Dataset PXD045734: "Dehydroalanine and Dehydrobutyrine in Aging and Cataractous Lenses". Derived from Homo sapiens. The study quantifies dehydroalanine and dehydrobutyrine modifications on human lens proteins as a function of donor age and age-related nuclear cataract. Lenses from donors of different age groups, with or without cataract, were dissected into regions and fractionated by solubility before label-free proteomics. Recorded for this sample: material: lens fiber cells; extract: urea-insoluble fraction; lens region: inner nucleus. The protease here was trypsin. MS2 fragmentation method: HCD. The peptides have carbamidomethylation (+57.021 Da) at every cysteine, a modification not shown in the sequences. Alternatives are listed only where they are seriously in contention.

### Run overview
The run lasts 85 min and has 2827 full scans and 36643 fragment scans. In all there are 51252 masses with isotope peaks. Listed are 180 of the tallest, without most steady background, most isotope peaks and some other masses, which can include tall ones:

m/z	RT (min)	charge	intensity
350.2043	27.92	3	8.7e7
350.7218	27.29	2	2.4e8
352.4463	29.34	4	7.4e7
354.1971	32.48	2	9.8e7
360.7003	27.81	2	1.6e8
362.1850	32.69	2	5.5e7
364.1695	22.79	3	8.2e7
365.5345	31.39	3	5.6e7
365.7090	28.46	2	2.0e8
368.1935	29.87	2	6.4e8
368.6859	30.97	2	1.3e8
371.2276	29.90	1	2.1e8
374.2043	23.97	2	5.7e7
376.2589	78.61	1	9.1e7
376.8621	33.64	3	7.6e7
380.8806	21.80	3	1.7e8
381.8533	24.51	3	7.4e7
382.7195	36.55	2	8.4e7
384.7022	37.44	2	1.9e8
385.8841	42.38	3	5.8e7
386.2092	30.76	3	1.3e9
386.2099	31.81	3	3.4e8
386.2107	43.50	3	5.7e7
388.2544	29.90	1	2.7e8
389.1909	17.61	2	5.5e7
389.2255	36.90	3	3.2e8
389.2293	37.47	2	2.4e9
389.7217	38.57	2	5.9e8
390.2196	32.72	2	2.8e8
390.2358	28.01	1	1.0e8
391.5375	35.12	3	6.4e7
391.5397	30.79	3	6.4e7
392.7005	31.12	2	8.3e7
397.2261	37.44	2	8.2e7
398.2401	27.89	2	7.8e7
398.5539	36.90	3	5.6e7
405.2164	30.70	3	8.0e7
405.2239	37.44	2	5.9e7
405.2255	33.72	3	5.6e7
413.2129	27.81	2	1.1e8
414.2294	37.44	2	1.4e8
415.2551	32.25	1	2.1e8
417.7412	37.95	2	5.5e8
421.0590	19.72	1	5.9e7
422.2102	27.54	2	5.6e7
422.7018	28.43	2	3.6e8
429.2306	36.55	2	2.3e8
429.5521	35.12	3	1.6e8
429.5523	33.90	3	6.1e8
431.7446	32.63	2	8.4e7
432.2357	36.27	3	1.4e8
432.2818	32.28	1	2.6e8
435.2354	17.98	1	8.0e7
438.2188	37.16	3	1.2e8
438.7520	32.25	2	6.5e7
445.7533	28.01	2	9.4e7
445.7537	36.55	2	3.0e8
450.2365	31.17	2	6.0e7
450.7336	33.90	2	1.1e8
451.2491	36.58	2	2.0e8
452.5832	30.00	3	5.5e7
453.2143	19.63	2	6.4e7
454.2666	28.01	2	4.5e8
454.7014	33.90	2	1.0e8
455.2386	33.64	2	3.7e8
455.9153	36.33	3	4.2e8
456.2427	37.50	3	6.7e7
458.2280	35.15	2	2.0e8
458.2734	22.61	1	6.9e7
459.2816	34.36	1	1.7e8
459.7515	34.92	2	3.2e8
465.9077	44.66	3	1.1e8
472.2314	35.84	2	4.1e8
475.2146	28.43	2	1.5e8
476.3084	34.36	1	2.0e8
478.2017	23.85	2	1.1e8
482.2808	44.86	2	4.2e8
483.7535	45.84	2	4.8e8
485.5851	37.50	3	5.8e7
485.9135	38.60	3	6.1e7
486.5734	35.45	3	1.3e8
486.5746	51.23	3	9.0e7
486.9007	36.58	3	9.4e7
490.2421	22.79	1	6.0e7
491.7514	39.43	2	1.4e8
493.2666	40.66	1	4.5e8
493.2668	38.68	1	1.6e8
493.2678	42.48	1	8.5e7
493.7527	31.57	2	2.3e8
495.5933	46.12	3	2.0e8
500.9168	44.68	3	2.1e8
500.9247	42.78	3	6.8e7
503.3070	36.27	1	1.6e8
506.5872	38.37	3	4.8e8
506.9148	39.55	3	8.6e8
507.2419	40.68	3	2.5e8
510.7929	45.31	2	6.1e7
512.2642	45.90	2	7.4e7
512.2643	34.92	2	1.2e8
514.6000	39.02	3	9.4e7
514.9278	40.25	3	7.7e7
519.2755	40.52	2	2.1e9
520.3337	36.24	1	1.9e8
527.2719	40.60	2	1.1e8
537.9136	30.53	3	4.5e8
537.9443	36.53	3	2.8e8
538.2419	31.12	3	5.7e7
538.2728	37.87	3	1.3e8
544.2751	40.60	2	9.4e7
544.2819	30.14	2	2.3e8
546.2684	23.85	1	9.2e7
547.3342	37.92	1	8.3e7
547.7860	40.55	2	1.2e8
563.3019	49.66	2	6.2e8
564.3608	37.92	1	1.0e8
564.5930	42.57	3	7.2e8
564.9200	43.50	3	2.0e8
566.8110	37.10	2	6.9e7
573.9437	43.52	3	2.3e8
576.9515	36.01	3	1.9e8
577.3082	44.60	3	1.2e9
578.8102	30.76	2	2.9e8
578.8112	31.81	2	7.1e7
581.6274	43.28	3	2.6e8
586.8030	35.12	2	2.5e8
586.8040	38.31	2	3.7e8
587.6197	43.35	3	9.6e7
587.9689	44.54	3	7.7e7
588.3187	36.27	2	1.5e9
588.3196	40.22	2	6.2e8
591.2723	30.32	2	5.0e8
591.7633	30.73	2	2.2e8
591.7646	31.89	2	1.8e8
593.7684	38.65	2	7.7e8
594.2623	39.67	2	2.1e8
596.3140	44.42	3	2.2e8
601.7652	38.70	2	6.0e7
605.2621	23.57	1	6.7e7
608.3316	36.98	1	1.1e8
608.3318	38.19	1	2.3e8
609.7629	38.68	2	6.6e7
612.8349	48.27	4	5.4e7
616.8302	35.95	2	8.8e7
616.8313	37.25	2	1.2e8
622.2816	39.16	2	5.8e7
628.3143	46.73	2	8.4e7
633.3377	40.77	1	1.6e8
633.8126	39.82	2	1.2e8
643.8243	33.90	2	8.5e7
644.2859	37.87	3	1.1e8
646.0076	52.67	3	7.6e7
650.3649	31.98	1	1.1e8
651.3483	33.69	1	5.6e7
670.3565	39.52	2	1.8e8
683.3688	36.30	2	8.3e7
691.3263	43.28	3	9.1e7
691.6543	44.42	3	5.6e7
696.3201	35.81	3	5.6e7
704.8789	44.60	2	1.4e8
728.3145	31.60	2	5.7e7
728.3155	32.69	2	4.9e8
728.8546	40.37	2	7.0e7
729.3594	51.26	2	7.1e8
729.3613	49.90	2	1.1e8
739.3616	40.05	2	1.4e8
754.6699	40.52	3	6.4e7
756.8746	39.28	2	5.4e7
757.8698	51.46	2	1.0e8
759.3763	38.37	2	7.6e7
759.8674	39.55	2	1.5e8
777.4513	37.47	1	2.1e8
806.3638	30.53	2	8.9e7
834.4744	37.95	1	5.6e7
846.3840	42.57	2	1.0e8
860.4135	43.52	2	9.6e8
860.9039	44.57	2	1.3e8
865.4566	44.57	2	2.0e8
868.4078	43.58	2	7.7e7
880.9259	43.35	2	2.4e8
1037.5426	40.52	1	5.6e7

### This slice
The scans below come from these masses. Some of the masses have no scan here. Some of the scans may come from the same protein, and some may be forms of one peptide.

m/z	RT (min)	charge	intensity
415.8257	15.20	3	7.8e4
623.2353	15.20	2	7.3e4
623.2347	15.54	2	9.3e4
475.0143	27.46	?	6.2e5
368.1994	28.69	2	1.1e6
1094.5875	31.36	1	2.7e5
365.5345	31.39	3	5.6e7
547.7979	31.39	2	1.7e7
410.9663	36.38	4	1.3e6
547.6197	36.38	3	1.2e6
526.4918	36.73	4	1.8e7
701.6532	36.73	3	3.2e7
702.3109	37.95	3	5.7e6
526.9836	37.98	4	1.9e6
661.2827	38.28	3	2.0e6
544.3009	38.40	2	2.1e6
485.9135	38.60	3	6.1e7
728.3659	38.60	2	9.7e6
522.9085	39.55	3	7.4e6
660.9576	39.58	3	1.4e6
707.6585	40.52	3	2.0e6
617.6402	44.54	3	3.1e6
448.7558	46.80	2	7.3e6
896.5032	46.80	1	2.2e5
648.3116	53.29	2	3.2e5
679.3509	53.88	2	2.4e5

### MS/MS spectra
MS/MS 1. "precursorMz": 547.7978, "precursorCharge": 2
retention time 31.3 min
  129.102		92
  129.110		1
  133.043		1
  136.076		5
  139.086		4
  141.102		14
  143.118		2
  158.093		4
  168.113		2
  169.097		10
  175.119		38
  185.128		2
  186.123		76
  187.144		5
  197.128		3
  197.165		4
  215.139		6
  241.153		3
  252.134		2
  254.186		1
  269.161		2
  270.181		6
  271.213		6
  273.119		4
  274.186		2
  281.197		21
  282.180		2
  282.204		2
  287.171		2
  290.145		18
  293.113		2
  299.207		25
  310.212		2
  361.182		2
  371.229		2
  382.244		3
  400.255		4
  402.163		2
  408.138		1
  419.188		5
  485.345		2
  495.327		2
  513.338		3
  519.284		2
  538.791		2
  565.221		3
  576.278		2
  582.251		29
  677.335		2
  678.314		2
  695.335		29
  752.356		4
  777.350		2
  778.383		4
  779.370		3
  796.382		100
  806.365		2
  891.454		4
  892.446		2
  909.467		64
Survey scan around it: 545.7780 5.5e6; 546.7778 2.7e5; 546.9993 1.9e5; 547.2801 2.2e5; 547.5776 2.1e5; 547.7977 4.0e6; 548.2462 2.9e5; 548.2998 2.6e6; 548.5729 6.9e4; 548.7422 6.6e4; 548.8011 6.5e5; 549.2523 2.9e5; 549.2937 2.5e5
Peak identities: [(175.119, "y1 +R"), (290.145, "y2 +D"), (419.188, "y3 +E"), (582.251, "y4 +Y"), (695.335, "y5 +L"), (796.382, "y6 +T"), (909.467, "y7 +I"), (519.284, "y8++ +K"), (186.123, "b2 +GK"), (299.207, "b3 +I"), (400.255, "b4 +T"), (513.338, "b5 +L"), (158.093, "y1-NH3"), (273.119, "y2-NH3"), (402.163, "y3-NH3"), (565.221, "y4-NH3"), (678.314, "y5-NH3"), (891.454, "y7-H2O"), (892.446, "y7-NH3"), (168.113, "b2-H2O"), (169.097, "b2-NH3"), (281.197, "b3-H2O"), (282.180, "b3-NH3"), (382.244, "b4-H2O"), (495.327, "b5-H2O"), (271.213, "a3"), (485.345, "a5"), (538.791, "parent-H2O++"), (187.144, "IT-CO internal"), (197.128, "IT-H2O internal"), (215.139, "IT internal"), (293.113, "YE internal"), (408.138, "YED internal"), (136.076, "Imm-Y")]
Possible identities:
#1 GKITLYEDR	0.99
Source protein: Gamma-crystallin D (CRYGD, P07320)

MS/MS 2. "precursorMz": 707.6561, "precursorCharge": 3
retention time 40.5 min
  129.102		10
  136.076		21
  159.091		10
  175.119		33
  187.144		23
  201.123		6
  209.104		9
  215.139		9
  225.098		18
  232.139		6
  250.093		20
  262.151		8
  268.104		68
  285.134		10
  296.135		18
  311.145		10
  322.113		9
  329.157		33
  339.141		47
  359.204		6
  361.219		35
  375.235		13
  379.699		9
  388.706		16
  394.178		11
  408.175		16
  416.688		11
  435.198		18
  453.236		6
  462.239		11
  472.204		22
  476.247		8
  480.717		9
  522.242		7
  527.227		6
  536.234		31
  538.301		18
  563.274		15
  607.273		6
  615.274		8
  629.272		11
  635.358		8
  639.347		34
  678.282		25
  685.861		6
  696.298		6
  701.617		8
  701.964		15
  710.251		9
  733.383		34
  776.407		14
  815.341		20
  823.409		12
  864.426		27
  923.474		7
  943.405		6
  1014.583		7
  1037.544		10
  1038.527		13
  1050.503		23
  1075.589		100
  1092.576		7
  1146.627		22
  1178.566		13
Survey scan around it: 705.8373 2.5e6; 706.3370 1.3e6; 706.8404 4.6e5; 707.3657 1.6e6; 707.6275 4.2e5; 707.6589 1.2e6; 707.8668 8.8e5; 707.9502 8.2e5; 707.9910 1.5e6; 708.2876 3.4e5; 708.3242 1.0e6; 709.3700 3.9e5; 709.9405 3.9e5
Peak identities: [(175.119, "y1 +R"), (361.219, "y3 +SV"), (476.247, "y4 +D"), (563.274, "y5 +S"), (733.383, "y7 +GL"), (864.426, "y8 +M"), (1050.503, "y9 +W"), (1178.566, "y10 +Q"), (329.157, "b3 +RGD"), (678.282, "b6 +YAD"), (815.341, "b7 +H"), (408.175, "b7++"), (943.405, "b8 +Q"), (472.204, "b8++"), (536.234, "b9++ +Q"), (629.272, "b10++ +W"), (311.145, "b3-H2O"), (527.227, "b9-H2O++"), (136.076, "Imm-Y"), (159.091, "Imm-W")]
Possible identities:
#1 RGDYADHQQWMGLSDSVR	0.99
Source protein: Gamma-crystallin D (CRYGD, P07320)

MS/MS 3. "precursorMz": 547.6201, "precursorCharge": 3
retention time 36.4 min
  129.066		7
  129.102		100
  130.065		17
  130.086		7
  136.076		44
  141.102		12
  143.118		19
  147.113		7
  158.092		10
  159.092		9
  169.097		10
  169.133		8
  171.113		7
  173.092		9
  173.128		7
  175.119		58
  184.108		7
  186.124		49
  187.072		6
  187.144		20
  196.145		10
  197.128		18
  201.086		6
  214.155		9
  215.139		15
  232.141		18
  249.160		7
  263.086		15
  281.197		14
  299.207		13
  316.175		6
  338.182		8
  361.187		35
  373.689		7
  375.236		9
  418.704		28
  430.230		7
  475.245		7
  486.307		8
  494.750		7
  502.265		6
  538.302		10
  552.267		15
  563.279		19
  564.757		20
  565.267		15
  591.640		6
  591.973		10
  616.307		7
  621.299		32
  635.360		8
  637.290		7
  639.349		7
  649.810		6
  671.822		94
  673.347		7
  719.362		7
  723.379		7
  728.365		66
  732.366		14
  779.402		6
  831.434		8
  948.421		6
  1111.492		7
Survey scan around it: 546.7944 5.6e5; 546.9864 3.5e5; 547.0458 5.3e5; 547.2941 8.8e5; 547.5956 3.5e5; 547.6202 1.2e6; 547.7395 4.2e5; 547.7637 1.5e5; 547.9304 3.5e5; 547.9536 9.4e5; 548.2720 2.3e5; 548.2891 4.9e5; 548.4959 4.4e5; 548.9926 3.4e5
Against scan 1, the neutral mass is about 546.26 Da heavier. Shared peaks include that scan's b2, b3 and y1.
Peak identities: [(175.119, "y1 +R"), (232.141, "y2 +G"), (361.187, "y3 +Q(+0.98)"), (565.267, "y5 +GF"), (418.704, "y7++ +DR"), (564.757, "y9++ +YE"), (621.299, "y10++ +L"), (671.822, "y11++ +T"), (728.365, "y12++ +I"), (186.124, "b2 +GK"), (299.207, "b3 +I"), (158.092, "y1-NH3"), (948.421, "y8-NH3"), (719.362, "y12-H2O++"), (169.097, "b2-NH3"), (281.197, "b3-H2O"), (141.102, "b3-H2O++"), (187.072, "Q(+0.98)G internal"), (187.144, "IT-CO internal"), (197.128, "IT-H2O internal"), (215.139, "IT internal"), (136.076, "Imm-Y")]
Possible identities:
#1 GKITLYEDRGFQ(+0.98)GR	0.95
Source protein: Gamma-crystallin D (CRYGD, P07320)

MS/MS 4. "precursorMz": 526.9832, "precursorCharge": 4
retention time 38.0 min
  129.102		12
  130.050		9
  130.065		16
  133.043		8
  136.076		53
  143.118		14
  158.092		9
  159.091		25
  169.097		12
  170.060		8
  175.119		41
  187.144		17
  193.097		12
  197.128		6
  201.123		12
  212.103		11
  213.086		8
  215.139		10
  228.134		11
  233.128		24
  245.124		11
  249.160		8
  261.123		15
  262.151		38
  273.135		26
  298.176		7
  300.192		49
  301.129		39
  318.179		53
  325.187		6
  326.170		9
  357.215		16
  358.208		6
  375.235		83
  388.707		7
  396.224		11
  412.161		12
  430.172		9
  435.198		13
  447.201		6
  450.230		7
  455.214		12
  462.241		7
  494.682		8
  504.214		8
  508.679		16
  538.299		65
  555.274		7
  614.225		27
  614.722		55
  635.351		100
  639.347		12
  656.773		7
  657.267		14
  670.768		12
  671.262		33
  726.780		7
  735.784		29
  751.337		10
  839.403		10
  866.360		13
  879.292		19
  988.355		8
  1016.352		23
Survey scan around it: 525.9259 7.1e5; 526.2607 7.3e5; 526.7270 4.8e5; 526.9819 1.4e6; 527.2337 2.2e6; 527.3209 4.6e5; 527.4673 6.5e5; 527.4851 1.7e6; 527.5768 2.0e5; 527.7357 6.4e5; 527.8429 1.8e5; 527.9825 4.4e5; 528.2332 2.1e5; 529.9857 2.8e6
Peak identities: [(175.119, "y1 +R"), (262.151, "y2 +S"), (375.235, "y3 +L"), (538.299, "y4 +Y"), (635.351, "y5 +P"), (318.179, "y5++"), (301.129, "b2 +HY"), (430.172, "b3 +E"), (879.292, "b7"), (1016.352, "b8 +H"), (508.679, "b8++"), (614.722, "b10++ +PN(+0.98)"), (671.262, "b11++ +L"), (735.784, "b12++ +Q(+0.98)"), (158.092, "y1-NH3"), (245.124, "y2-NH3"), (358.208, "y3-NH3"), (412.161, "b3-H2O"), (726.780, "b12-H2O++"), (273.135, "a2"), (988.355, "a8"), (201.123, "LS internal"), (213.086, "PN(+0.98) internal"), (233.128, "PY-CO internal"), (261.123, "PY internal"), (326.170, "PN(+0.98)L internal"), (455.214, "PN(+0.98)LQ(+0.98) internal"), (133.043, "Imm-C(cam)"), (136.076, "Imm-Y")]
Possible identities:
#1 HYECSSDHPN(+0.98)LQ(+0.98)PYLSR	0.90
Source protein: Gamma-crystallin D (CRYGD, P07320)

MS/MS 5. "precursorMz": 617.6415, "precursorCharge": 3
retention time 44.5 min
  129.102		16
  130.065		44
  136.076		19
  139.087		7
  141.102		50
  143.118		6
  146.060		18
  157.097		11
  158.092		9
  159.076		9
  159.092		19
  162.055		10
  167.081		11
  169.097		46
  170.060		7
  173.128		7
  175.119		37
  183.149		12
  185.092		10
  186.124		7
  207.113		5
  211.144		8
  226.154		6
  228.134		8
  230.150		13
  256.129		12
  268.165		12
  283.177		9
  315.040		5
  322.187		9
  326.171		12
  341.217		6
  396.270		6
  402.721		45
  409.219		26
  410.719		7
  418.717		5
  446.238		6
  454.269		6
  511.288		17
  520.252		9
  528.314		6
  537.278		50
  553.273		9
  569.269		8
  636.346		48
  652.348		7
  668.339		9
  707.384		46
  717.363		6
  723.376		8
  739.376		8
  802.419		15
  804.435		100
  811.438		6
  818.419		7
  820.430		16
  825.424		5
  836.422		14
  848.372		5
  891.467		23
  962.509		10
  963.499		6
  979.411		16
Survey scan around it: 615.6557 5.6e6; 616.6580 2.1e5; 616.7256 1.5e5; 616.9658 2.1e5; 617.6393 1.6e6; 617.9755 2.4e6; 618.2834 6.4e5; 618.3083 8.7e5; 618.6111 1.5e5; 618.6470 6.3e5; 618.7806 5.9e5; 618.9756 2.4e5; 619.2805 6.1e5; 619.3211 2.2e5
Peak identities: nothing assigned
Possible identities: no confident match

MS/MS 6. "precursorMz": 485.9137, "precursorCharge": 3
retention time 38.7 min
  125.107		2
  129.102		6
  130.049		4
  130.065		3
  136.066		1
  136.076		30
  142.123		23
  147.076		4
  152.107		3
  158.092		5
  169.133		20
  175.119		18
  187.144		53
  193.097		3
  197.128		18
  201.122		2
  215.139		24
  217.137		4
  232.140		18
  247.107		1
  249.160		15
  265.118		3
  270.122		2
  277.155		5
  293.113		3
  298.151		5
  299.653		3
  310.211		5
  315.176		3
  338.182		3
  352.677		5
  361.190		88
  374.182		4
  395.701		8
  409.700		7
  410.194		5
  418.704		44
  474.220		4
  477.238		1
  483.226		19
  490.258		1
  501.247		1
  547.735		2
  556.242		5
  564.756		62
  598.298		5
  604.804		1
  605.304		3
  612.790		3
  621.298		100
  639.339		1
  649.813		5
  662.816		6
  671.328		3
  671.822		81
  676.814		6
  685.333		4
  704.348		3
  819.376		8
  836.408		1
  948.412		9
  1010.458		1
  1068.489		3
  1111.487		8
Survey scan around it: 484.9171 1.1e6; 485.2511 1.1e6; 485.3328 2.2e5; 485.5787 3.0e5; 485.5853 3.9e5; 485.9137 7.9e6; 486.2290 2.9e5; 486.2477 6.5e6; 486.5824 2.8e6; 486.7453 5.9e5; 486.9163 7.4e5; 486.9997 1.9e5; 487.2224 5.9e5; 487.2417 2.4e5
Compared with scan 3, the neutral mass is about 185.12 Da lighter. The peaks in common include scan 3's y1, y2, y7++, y9++, y10++ and y11++.
Peak identities: [(175.119, "y1 +R"), (232.140, "y2 +G"), (836.408, "y7"), (418.704, "y7++"), (483.226, "y8++ +E"), (564.756, "y9++ +Y"), (621.298, "y10++ +L"), (671.822, "y11++ +T"), (215.139, "b2 +IT"), (158.092, "y1-NH3"), (704.348, "y6-NH3"), (352.677, "y6-NH3++"), (819.376, "y7-NH3"), (409.700, "y7-H2O++"), (410.194, "y7-NH3++"), (948.412, "y8-NH3"), (474.220, "y8-H2O++"), (1111.487, "y9-NH3"), (556.242, "y9-NH3++"), (662.816, "y11-H2O++"), (197.128, "b2-H2O"), (310.211, "b3-H2O"), (187.144, "a2"), (249.160, "LY-CO internal"), (265.118, "YE-CO internal"), (277.155, "LY internal"), (293.113, "YE internal"), (136.076, "Imm-Y")]
Possible identities:
#1 ITLYEDRGFQ(+0.98)GR	0.90
Source protein: Gamma-crystallin D (CRYGD, P07320)

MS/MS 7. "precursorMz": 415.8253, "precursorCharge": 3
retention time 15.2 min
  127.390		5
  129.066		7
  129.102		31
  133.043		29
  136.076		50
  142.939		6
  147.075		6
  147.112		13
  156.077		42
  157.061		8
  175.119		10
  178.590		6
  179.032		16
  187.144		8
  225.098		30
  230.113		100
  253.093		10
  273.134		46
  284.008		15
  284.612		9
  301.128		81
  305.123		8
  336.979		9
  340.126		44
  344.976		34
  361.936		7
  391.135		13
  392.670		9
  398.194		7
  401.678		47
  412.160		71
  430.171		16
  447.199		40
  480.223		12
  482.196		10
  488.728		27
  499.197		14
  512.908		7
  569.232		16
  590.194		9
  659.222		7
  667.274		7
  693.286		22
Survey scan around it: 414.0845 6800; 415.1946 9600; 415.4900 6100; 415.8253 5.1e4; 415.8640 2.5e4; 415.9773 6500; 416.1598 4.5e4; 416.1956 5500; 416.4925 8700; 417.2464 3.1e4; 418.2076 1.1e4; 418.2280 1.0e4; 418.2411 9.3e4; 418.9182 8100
Peak identities: [(230.113, "y2 +PN"), (482.196, "y4 +DH"), (569.232, "y5 +S"), (301.128, "b2 +HY"), (430.171, "b3 +E"), (590.194, "b4 +C"), (412.160, "b3-H2O"), (659.222, "b5-H2O"), (273.134, "a2"), (225.098, "DH-CO internal"), (253.093, "DH internal"), (340.126, "SDH internal"), (133.043, "Imm-C(cam)"), (136.076, "Imm-Y")]
Possible identities:
#1 HYECSSDHPN	0.99
Source protein: Gamma-crystallin D (CRYGD, P07320)

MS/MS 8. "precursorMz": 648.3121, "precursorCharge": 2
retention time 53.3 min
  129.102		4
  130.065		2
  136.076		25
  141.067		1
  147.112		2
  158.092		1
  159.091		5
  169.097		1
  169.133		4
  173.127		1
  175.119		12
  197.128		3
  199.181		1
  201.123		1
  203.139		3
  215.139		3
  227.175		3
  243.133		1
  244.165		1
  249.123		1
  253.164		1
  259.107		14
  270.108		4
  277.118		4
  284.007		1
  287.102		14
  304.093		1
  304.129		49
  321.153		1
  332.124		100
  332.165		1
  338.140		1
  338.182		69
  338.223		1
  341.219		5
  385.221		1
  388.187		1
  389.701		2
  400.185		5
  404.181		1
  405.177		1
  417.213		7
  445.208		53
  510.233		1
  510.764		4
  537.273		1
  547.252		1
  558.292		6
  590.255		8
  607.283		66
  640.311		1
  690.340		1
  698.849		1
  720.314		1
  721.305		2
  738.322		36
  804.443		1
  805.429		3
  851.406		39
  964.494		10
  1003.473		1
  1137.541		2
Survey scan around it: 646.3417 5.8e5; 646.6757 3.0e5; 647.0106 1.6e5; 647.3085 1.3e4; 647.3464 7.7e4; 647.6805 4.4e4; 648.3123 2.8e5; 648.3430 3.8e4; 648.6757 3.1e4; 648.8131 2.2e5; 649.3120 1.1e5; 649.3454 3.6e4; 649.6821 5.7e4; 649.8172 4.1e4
Peak identities: [(175.119, "y1 +R"), (607.283, "y5"), (738.322, "y6 +M"), (851.406, "y7 +L"), (964.494, "y8 +L"), (332.124, "b3 +Q(+0.98)MA"), (445.208, "b4 +L"), (558.292, "b5 +L"), (158.092, "y1-NH3"), (590.255, "y5-NH3"), (720.314, "y6-H2O"), (721.305, "y6-NH3"), (304.129, "a3"), (417.213, "a4"), (199.181, "LL-CO internal"), (227.175, "LL internal")]
Possible identities:
#1 Q(+0.98)MALLMQ(+0.98)MTAR	0.90
Source protein: Ankyrin repeat domain-containing protein 12 (ANKRD12, Q6UB98)

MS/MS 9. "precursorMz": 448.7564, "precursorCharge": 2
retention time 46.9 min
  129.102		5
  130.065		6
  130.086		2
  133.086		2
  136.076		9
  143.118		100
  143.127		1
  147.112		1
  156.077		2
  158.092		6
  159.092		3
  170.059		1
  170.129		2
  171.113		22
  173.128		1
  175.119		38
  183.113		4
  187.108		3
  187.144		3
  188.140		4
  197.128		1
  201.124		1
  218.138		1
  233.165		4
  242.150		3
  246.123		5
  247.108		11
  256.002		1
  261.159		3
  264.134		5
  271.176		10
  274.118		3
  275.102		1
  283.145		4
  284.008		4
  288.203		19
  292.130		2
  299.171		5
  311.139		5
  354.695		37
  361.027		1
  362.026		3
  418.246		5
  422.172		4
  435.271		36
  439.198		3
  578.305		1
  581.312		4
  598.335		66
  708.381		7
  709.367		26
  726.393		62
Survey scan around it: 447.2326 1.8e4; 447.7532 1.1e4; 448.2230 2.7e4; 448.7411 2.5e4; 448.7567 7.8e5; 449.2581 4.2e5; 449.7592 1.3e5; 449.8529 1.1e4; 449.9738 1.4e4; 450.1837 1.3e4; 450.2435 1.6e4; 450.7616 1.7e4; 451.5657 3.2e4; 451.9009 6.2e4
Peak identities: [(175.119, "y1 +R"), (288.203, "y2 +L"), (435.271, "y3 +F"), (598.335, "y4 +Y"), (726.393, "y5 +Q"), (171.113, "b2 +GL"), (299.171, "b3 +Q"), (158.092, "y1-NH3"), (418.246, "y3-NH3"), (581.312, "y4-NH3"), (709.367, "y5-NH3"), (143.118, "a2"), (271.176, "a3"), (233.165, "FL-CO internal"), (242.150, "LQ internal"), (261.159, "FL internal"), (264.134, "QY-CO internal"), (283.145, "YF-CO internal"), (292.130, "QY internal"), (311.139, "YF internal"), (439.198, "QYF internal"), (136.076, "Imm-Y")]
Possible identities:
#1 GLQYFLR	0.99
Source protein: Gamma-crystallin D (CRYGD, P07320)

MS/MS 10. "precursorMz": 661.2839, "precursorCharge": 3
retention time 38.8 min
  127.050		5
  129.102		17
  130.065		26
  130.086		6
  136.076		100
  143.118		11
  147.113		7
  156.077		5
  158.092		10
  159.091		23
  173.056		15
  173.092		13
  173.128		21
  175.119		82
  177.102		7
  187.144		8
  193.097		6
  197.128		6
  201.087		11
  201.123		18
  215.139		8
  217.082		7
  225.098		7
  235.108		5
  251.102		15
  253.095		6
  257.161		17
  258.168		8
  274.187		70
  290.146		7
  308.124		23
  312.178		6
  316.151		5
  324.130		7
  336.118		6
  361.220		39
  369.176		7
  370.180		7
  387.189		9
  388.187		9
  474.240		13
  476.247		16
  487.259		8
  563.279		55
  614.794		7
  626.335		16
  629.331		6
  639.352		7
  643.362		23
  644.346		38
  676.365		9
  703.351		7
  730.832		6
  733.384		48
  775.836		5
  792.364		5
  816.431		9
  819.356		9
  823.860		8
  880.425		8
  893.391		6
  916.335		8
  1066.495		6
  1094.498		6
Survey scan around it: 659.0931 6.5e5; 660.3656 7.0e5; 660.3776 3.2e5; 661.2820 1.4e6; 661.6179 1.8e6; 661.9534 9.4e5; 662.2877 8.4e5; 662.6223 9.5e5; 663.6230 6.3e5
Peak identities: [(175.119, "y1 +R"), (274.187, "y2 +V"), (361.220, "y3 +S"), (476.247, "y4 +D"), (563.279, "y5 +S"), (676.365, "y6 +L"), (733.384, "y7 +G"), (880.425, "y8 +M(+15.99)"), (1066.495, "y9 +W"), (730.832, "y12++ +HQ(+0.98)Q"), (823.860, "y14++ +AD"), (173.056, "b2 +GD"), (336.118, "b3 +Y"), (916.335, "b8"), (158.092, "y1-NH3"), (257.161, "y2-NH3"), (308.124, "a3"), (173.128, "LS-CO internal"), (201.123, "LS internal"), (225.098, "DH-CO internal"), (235.108, "YA internal"), (253.095, "DH internal"), (316.151, "LSD internal"), (324.130, "ADH internal"), (136.076, "Imm-Y"), (159.091, "Imm-W")]
Possible identities:
#1 GDYADHQ(+0.98)QWM(+15.99)GLSDSVR	0.50
#2 GDYADHQQ(+0.98)WM(+15.99)GLSDSVR	0.50
Source protein: Gamma-crystallin D (CRYGD, P07320)

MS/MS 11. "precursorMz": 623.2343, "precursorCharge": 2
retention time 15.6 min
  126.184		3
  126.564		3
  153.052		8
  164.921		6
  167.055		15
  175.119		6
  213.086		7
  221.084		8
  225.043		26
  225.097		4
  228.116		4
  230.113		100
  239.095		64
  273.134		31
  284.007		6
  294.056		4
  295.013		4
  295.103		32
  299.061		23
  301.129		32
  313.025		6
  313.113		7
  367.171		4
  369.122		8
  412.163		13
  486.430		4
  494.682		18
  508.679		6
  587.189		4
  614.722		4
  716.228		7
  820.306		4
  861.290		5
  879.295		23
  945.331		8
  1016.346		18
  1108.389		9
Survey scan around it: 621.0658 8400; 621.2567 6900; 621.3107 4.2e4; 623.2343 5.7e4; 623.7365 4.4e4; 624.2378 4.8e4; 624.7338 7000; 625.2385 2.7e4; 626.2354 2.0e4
Against scan 4, the neutral mass is about 859.45 Da lighter. Shared peaks include that scan's b2, b7, b8 and b8++.
Peak identities: [(230.113, "y2 +PN"), (367.171, "y3 +H"), (945.331, "y8"), (1108.389, "y9 +Y"), (301.129, "b2 +HY"), (879.295, "b7"), (1016.346, "b8 +H"), (508.679, "b8++"), (213.086, "y2-NH3"), (412.163, "b3-H2O"), (861.290, "b7-H2O"), (273.134, "a2"), (614.722, "parent-NH3++")]
Possible identities:
#1 HYECSSDHPN	0.75
Source protein: Gamma-crystallin D (CRYGD, P07320), if the peptide is right

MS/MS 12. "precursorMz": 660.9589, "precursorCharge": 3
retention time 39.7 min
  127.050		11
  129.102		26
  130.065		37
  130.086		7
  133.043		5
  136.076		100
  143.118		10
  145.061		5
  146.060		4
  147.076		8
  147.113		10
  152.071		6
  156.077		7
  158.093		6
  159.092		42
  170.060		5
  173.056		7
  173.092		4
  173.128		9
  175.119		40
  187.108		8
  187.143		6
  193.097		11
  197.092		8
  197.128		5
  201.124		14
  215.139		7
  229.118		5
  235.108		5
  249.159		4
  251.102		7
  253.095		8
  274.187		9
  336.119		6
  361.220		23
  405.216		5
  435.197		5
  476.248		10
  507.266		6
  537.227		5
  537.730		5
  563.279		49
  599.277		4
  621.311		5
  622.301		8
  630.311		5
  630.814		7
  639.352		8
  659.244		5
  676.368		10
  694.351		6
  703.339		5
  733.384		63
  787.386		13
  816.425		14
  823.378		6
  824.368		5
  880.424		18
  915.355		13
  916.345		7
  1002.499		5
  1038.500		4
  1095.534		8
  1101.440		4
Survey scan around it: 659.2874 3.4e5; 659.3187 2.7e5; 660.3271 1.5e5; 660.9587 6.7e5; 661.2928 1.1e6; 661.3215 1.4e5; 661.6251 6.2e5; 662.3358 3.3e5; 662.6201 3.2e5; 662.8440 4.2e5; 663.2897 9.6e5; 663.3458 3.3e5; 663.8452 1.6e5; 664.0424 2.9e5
Against scan 2, this peptide measures about 140.09 Da lighter. Shared peaks include scan 2's y1, y3, y4, y5 and y7.
Peak identities: [(175.119, "y1 +R"), (274.187, "y2 +V"), (361.220, "y3 +S"), (476.248, "y4 +D"), (563.279, "y5 +S"), (676.368, "y6 +L"), (733.384, "y7 +G"), (880.424, "y8 +M(+15.99)"), (823.378, "y14++"), (173.056, "b2 +GD"), (336.119, "b3 +Y"), (659.244, "b6 +ADH"), (915.355, "b8 +QQ"), (1101.440, "b9 +W"), (158.093, "y1-NH3"), (816.425, "y8-CH4SO"), (1002.499, "y9-CH4SO"), (145.061, "a2"), (173.128, "LS-CO internal"), (187.108, "SV internal"), (201.124, "LS internal"), (235.108, "YA internal"), (253.095, "DH internal"), (136.076, "Imm-Y"), (159.092, "Imm-W")]
Possible identities:
#1 GDYADHQQWM(+15.99)GLSDSVR	0.99
Source protein: Gamma-crystallin D (CRYGD, P07320)

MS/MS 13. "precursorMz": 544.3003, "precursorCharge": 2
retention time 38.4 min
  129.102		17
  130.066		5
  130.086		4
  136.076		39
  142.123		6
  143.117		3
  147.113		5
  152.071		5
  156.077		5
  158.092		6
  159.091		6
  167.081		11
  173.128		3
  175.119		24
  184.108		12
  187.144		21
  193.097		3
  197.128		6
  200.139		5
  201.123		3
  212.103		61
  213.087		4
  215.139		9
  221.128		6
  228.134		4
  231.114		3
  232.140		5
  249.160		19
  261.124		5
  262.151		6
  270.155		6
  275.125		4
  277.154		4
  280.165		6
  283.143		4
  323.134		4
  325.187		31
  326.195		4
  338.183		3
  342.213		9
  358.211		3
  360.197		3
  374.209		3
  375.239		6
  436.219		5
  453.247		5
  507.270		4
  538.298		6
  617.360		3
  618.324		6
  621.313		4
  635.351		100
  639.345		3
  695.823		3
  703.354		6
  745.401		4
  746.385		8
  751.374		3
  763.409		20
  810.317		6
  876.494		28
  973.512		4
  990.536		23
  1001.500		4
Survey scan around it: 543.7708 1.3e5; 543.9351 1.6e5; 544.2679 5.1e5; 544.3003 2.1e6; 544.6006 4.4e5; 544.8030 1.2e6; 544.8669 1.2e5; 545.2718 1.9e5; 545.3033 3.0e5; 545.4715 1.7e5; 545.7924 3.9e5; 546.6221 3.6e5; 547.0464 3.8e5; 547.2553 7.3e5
Against scan 4, this peptide measures about 1017.32 Da lighter. The peaks in common include that scan's y1, y2, y3, y4 and y5.
Peak identities: [(175.119, "y1 +R"), (262.151, "y2 +S"), (375.239, "y3 +L"), (538.298, "y4 +Y"), (635.351, "y5 +P"), (763.409, "y6 +Q"), (876.494, "y7 +L"), (990.536, "y8 +N"), (212.103, "b2 +PN"), (325.187, "b3 +L"), (453.247, "b4 +Q"), (158.092, "y1-NH3"), (358.211, "y3-NH3"), (618.324, "y5-NH3"), (745.401, "y6-H2O"), (746.385, "y6-NH3"), (973.512, "y8-NH3"), (436.219, "b4-NH3"), (184.108, "a2"), (173.128, "LS-CO internal"), (200.139, "NL-CO internal"), (201.123, "LS internal"), (228.134, "NL internal"), (249.160, "YL-CO internal"), (261.124, "PY internal"), (277.154, "YL internal"), (374.209, "PYL internal"), (136.076, "Imm-Y")]
Possible identities:
#1 PNLQPYLSR	0.99
Source protein: Gamma-crystallin D (CRYGD, P07320)

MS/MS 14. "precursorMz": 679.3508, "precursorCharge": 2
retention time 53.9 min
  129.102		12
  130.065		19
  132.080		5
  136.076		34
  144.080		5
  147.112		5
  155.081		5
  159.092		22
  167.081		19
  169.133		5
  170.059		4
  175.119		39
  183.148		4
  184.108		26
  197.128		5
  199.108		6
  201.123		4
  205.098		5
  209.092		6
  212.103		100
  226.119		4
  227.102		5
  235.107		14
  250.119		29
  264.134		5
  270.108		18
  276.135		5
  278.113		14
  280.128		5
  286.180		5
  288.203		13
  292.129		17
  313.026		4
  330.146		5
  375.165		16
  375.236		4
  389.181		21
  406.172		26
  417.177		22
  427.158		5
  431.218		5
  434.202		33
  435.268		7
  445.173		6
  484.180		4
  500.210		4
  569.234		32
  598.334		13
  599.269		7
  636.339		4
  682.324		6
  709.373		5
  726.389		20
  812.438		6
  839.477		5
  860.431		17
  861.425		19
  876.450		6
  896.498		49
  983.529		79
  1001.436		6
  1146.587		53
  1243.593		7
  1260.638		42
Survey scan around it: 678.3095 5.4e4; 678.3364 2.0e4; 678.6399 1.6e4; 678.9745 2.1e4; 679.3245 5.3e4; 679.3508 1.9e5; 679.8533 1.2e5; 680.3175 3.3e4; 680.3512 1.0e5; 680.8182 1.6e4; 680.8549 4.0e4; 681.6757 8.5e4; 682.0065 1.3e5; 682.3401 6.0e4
Compared with scan 9, this peptide measures about 461.19 Da heavier. Shared peaks include that scan's y1, y2, y3, y4 and y5.
Peak identities: [(175.119, "y1 +R"), (288.203, "y2 +L"), (435.268, "y3 +F"), (598.334, "y4 +Y"), (726.389, "y5 +Q"), (839.477, "y6 +L"), (896.498, "y7 +G"), (983.529, "y8 +S"), (1146.587, "y9 +Y"), (1260.638, "y10 +N"), (212.103, "b2 +PN"), (375.165, "b3 +Y"), (445.173, "b4-NH3"), (184.108, "a2"), (250.119, "NY-CO internal"), (264.134, "QY-CO internal"), (278.113, "NY internal"), (292.129, "QY internal"), (136.076, "Imm-Y")]
Possible identities:
#1 PNYSGLQYFLR	0.99
Source protein: Gamma-crystallin D (CRYGD, P07320)

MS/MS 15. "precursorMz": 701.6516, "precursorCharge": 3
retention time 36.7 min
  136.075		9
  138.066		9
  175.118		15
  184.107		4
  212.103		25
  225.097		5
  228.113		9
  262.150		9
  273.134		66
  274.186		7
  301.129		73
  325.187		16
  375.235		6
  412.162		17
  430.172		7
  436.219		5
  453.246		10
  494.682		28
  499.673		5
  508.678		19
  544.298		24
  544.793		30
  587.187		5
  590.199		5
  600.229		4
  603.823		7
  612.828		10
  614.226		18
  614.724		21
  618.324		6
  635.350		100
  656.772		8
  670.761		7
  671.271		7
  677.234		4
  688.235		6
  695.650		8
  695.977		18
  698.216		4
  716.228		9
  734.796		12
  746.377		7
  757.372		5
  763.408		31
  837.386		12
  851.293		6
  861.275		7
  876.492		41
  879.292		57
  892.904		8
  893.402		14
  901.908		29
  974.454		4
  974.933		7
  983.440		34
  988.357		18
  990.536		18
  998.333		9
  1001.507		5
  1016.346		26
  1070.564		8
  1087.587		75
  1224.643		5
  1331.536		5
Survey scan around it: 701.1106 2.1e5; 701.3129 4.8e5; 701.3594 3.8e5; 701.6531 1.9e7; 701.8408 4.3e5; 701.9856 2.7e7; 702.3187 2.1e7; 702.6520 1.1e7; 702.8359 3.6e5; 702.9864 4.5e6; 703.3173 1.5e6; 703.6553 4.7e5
Compared with scan 4, the neutral mass is about 1.97 Da lighter. The peaks in common include scan 4's b3, b7, b8, b8++, y1, y2, y3 and y5. Moved by the same mass, divided by the ion's charge: that scan's b12++ to 734.796.
Peak identities: [(175.118, "y1 +R"), (262.150, "y2 +S"), (375.235, "y3 +L"), (635.350, "y5 +PY"), (763.408, "y6 +Q"), (876.492, "y7 +L"), (990.536, "y8 +N"), (1087.587, "y9 +P"), (544.298, "y9++"), (1224.643, "y10 +H"), (612.828, "y10++"), (757.372, "y13++ +SSD"), (837.386, "y14++ +C"), (901.908, "y15++ +E"), (983.440, "y16++ +Y"), (301.129, "b2 +HY"), (430.172, "b3 +E"), (590.199, "b4 +C"), (677.234, "b5 +S"), (879.292, "b7 +SD"), (1016.346, "b8 +H"), (508.678, "b8++"), (614.226, "b10++ +PN"), (734.796, "b12++ +LQ"), (618.324, "y5-NH3"), (746.377, "y6-NH3"), (1070.564, "y9-NH3"), (603.823, "y10-H2O++"), (892.904, "y15-H2O++"), (893.402, "y15-NH3++"), (974.933, "y16-NH3++"), (412.162, "b3-H2O"), (861.275, "b7-H2O"), (998.333, "b8-H2O"), (499.673, "b8-H2O++"), (273.134, "a2"), (851.293, "a7"), (988.357, "a8"), (695.650, "parent-H2O+++"), (695.977, "parent-NH3+++"), (184.107, "PN-CO internal"), (212.103, "PN internal"), (325.187, "PNL internal"), (453.246, "PNLQ internal"), (136.075, "Imm-Y"), (614.724, "b10++ iso1")]
Possible identities:
#1 HYECSSDHPNLQPYLSR	0.99
Source protein: Gamma-crystallin D (CRYGD, P07320)

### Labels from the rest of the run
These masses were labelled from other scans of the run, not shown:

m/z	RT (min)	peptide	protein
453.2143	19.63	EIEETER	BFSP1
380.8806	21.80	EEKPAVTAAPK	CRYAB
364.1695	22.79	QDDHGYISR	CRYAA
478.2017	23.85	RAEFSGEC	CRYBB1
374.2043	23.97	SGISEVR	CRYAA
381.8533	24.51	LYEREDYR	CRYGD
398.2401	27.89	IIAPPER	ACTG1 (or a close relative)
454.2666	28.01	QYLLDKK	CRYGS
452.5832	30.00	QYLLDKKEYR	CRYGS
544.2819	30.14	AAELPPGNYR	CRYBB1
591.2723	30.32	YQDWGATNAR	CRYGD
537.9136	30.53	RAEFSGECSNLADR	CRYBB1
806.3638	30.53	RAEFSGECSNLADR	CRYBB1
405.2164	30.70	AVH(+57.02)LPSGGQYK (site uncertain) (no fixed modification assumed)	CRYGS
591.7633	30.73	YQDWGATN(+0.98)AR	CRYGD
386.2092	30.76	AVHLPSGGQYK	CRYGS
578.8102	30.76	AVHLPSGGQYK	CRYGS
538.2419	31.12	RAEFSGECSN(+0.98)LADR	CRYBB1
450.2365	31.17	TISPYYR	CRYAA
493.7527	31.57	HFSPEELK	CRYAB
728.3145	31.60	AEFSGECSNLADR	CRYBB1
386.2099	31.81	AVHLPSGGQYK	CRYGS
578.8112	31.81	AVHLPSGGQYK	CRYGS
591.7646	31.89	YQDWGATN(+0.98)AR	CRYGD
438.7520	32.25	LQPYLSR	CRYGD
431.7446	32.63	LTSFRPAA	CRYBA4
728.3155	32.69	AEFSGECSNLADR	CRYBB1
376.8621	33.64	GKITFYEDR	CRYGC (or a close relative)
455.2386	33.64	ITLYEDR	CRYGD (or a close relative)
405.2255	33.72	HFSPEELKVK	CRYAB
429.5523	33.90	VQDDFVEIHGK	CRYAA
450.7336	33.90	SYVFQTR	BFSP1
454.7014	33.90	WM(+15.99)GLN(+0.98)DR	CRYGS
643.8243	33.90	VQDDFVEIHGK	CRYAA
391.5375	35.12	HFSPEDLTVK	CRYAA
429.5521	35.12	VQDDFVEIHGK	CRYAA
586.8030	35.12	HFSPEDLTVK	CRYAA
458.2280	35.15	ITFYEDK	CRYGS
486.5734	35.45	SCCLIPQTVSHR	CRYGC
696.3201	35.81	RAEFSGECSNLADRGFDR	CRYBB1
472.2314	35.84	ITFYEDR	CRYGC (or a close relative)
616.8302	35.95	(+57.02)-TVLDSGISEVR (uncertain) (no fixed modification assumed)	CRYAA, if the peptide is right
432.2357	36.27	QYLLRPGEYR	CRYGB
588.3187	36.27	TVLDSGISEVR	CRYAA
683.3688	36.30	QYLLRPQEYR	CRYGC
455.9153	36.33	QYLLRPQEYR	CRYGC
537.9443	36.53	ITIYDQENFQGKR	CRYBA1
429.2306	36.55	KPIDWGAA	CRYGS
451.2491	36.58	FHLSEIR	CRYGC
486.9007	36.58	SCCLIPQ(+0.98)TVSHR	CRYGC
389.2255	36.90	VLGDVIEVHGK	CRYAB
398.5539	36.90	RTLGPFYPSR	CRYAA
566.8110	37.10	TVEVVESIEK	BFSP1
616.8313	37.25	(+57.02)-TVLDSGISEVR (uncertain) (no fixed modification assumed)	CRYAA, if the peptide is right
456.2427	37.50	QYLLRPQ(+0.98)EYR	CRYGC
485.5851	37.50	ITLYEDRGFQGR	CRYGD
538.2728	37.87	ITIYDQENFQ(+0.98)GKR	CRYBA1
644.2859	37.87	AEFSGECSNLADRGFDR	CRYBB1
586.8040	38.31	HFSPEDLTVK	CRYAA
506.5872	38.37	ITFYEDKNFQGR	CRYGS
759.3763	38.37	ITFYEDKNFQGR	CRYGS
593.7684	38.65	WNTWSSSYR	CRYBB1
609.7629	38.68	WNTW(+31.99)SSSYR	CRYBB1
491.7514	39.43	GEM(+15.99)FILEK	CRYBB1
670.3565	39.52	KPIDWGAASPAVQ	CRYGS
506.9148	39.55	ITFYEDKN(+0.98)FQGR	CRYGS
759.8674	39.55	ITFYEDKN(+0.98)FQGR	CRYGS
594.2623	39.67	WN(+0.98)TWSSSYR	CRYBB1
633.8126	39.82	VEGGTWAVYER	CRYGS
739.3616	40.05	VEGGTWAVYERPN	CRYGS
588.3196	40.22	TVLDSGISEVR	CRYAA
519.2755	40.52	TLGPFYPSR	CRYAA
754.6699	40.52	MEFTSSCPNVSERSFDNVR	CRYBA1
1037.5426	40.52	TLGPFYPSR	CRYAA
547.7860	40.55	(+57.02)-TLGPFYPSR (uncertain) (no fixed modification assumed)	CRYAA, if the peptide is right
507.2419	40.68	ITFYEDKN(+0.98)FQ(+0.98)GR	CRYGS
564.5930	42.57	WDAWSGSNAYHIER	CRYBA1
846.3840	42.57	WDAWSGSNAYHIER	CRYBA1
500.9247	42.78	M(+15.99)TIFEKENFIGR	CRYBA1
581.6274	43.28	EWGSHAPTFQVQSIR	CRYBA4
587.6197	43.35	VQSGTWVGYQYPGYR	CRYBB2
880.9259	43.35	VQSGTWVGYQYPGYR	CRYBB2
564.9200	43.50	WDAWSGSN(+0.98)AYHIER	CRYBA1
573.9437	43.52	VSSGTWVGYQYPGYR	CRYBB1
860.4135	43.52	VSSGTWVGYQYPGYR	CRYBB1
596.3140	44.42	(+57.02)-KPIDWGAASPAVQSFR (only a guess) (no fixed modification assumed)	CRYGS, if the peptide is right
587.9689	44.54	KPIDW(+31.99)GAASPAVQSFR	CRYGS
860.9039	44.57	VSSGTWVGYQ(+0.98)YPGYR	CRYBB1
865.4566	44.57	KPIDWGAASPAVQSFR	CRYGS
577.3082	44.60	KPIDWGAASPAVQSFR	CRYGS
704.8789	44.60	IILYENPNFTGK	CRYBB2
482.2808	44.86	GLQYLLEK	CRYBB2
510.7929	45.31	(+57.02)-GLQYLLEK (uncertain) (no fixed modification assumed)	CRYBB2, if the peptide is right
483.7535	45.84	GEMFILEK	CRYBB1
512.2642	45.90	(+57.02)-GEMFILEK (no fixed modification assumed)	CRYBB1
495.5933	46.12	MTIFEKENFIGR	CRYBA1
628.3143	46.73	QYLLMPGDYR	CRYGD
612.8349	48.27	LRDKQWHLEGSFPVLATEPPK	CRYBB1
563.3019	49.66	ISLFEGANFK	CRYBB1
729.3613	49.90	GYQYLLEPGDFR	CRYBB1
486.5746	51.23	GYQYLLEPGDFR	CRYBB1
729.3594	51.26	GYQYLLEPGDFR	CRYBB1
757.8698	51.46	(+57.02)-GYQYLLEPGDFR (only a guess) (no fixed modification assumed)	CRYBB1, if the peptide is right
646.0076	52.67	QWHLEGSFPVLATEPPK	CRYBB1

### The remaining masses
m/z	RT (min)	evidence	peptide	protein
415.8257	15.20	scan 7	HYECSSDHPN	CRYGD
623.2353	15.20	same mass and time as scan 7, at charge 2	HYECSSDHPN	CRYGD
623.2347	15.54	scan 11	HYECSSDHPN (uncertain)	CRYGD, if the peptide is right
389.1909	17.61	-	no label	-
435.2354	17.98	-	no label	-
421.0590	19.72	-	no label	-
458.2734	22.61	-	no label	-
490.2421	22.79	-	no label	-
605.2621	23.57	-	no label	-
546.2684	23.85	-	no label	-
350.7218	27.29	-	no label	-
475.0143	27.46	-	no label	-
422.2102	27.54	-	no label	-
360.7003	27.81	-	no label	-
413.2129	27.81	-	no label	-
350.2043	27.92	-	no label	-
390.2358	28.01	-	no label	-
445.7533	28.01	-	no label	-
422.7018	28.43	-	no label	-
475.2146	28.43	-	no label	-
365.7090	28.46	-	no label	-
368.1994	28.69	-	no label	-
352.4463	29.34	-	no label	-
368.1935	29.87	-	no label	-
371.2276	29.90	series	likely an ethoxylated polymer, in a series with steps of C2H4O	-
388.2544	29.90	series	likely an ethoxylated polymer, in a series with steps of C2H4O	-
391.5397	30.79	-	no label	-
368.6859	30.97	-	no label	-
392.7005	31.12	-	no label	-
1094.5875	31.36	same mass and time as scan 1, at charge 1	GKITLYEDR	CRYGD
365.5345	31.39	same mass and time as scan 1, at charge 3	GKITLYEDR	CRYGD
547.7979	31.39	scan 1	GKITLYEDR	CRYGD
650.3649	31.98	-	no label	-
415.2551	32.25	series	likely an ethoxylated polymer, in a series with steps of C2H4O	-
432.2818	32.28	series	likely an ethoxylated polymer, in a series with steps of C2H4O	-
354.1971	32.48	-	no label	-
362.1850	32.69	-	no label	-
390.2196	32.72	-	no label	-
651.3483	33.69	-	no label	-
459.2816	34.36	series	likely an ethoxylated polymer, in a series with steps of C2H4O	-
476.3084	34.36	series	likely an ethoxylated polymer, in a series with steps of C2H4O	-
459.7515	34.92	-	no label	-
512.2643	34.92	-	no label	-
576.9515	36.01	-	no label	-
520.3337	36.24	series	likely an ethoxylated polymer, in a series with steps of C2H4O	-
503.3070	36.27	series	likely an ethoxylated polymer, in a series with steps of C2H4O	-
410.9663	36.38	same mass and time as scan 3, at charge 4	GKITLYEDRGFQ(+0.98)GR	CRYGD
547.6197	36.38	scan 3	GKITLYEDRGFQ(+0.98)GR	CRYGD
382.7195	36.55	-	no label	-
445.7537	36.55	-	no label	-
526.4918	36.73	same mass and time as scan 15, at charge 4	HYECSSDHPNLQPYLSR	CRYGD
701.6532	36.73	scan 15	HYECSSDHPNLQPYLSR	CRYGD
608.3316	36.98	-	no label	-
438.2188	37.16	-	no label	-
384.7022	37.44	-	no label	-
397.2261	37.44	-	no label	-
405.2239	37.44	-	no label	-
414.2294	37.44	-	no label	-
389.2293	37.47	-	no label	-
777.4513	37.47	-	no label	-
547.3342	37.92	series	likely an ethoxylated polymer, in a series with steps of C2H4O	-
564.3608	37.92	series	likely an ethoxylated polymer, in a series with steps of C2H4O	-
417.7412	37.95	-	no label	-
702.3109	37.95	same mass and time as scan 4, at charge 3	HYECSSDHPN(+0.98)LQ(+0.98)PYLSR	CRYGD
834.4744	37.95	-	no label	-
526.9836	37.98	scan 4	HYECSSDHPN(+0.98)LQ(+0.98)PYLSR	CRYGD
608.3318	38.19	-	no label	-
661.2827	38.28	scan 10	GDYADHQ(+0.98)QWM(+15.99)GLSDSVR (site uncertain)	CRYGD
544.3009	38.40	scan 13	PNLQPYLSR	CRYGD
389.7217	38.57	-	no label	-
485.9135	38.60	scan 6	ITLYEDRGFQ(+0.98)GR	CRYGD
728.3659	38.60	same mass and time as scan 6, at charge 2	ITLYEDRGFQ(+0.98)GR	CRYGD
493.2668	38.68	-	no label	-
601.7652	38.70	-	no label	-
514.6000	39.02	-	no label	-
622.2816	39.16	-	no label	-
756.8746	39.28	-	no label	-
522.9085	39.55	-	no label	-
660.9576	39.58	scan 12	GDYADHQQWM(+15.99)GLSDSVR	CRYGD
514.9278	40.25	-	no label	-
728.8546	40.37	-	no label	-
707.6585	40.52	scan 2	RGDYADHQQWMGLSDSVR	CRYGD
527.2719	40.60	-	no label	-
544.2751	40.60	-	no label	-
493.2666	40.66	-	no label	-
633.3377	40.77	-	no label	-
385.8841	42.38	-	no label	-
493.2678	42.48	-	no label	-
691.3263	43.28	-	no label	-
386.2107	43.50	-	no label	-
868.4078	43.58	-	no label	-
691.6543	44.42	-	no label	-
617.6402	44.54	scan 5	no label	-
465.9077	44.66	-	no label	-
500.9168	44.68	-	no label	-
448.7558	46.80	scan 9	GLQYFLR	CRYGD
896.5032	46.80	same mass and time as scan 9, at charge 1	GLQYFLR	CRYGD
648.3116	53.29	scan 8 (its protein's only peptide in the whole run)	Q(+0.98)MALLMQ(+0.98)MTAR	ANKRD12 (rests on one peptide)
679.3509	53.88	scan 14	PNYSGLQYFLR	CRYGD
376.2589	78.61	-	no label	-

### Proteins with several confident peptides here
- Scans 1, 2, 3, 4, 6, 7, 9, 10, 12, 13, 14 and 15: 10 peptides of Gamma-crystallin D (CRYGD, P07320). These scans cover residues 2-32 and 49-77 of its 174 residues. Scan 11 may belong here too.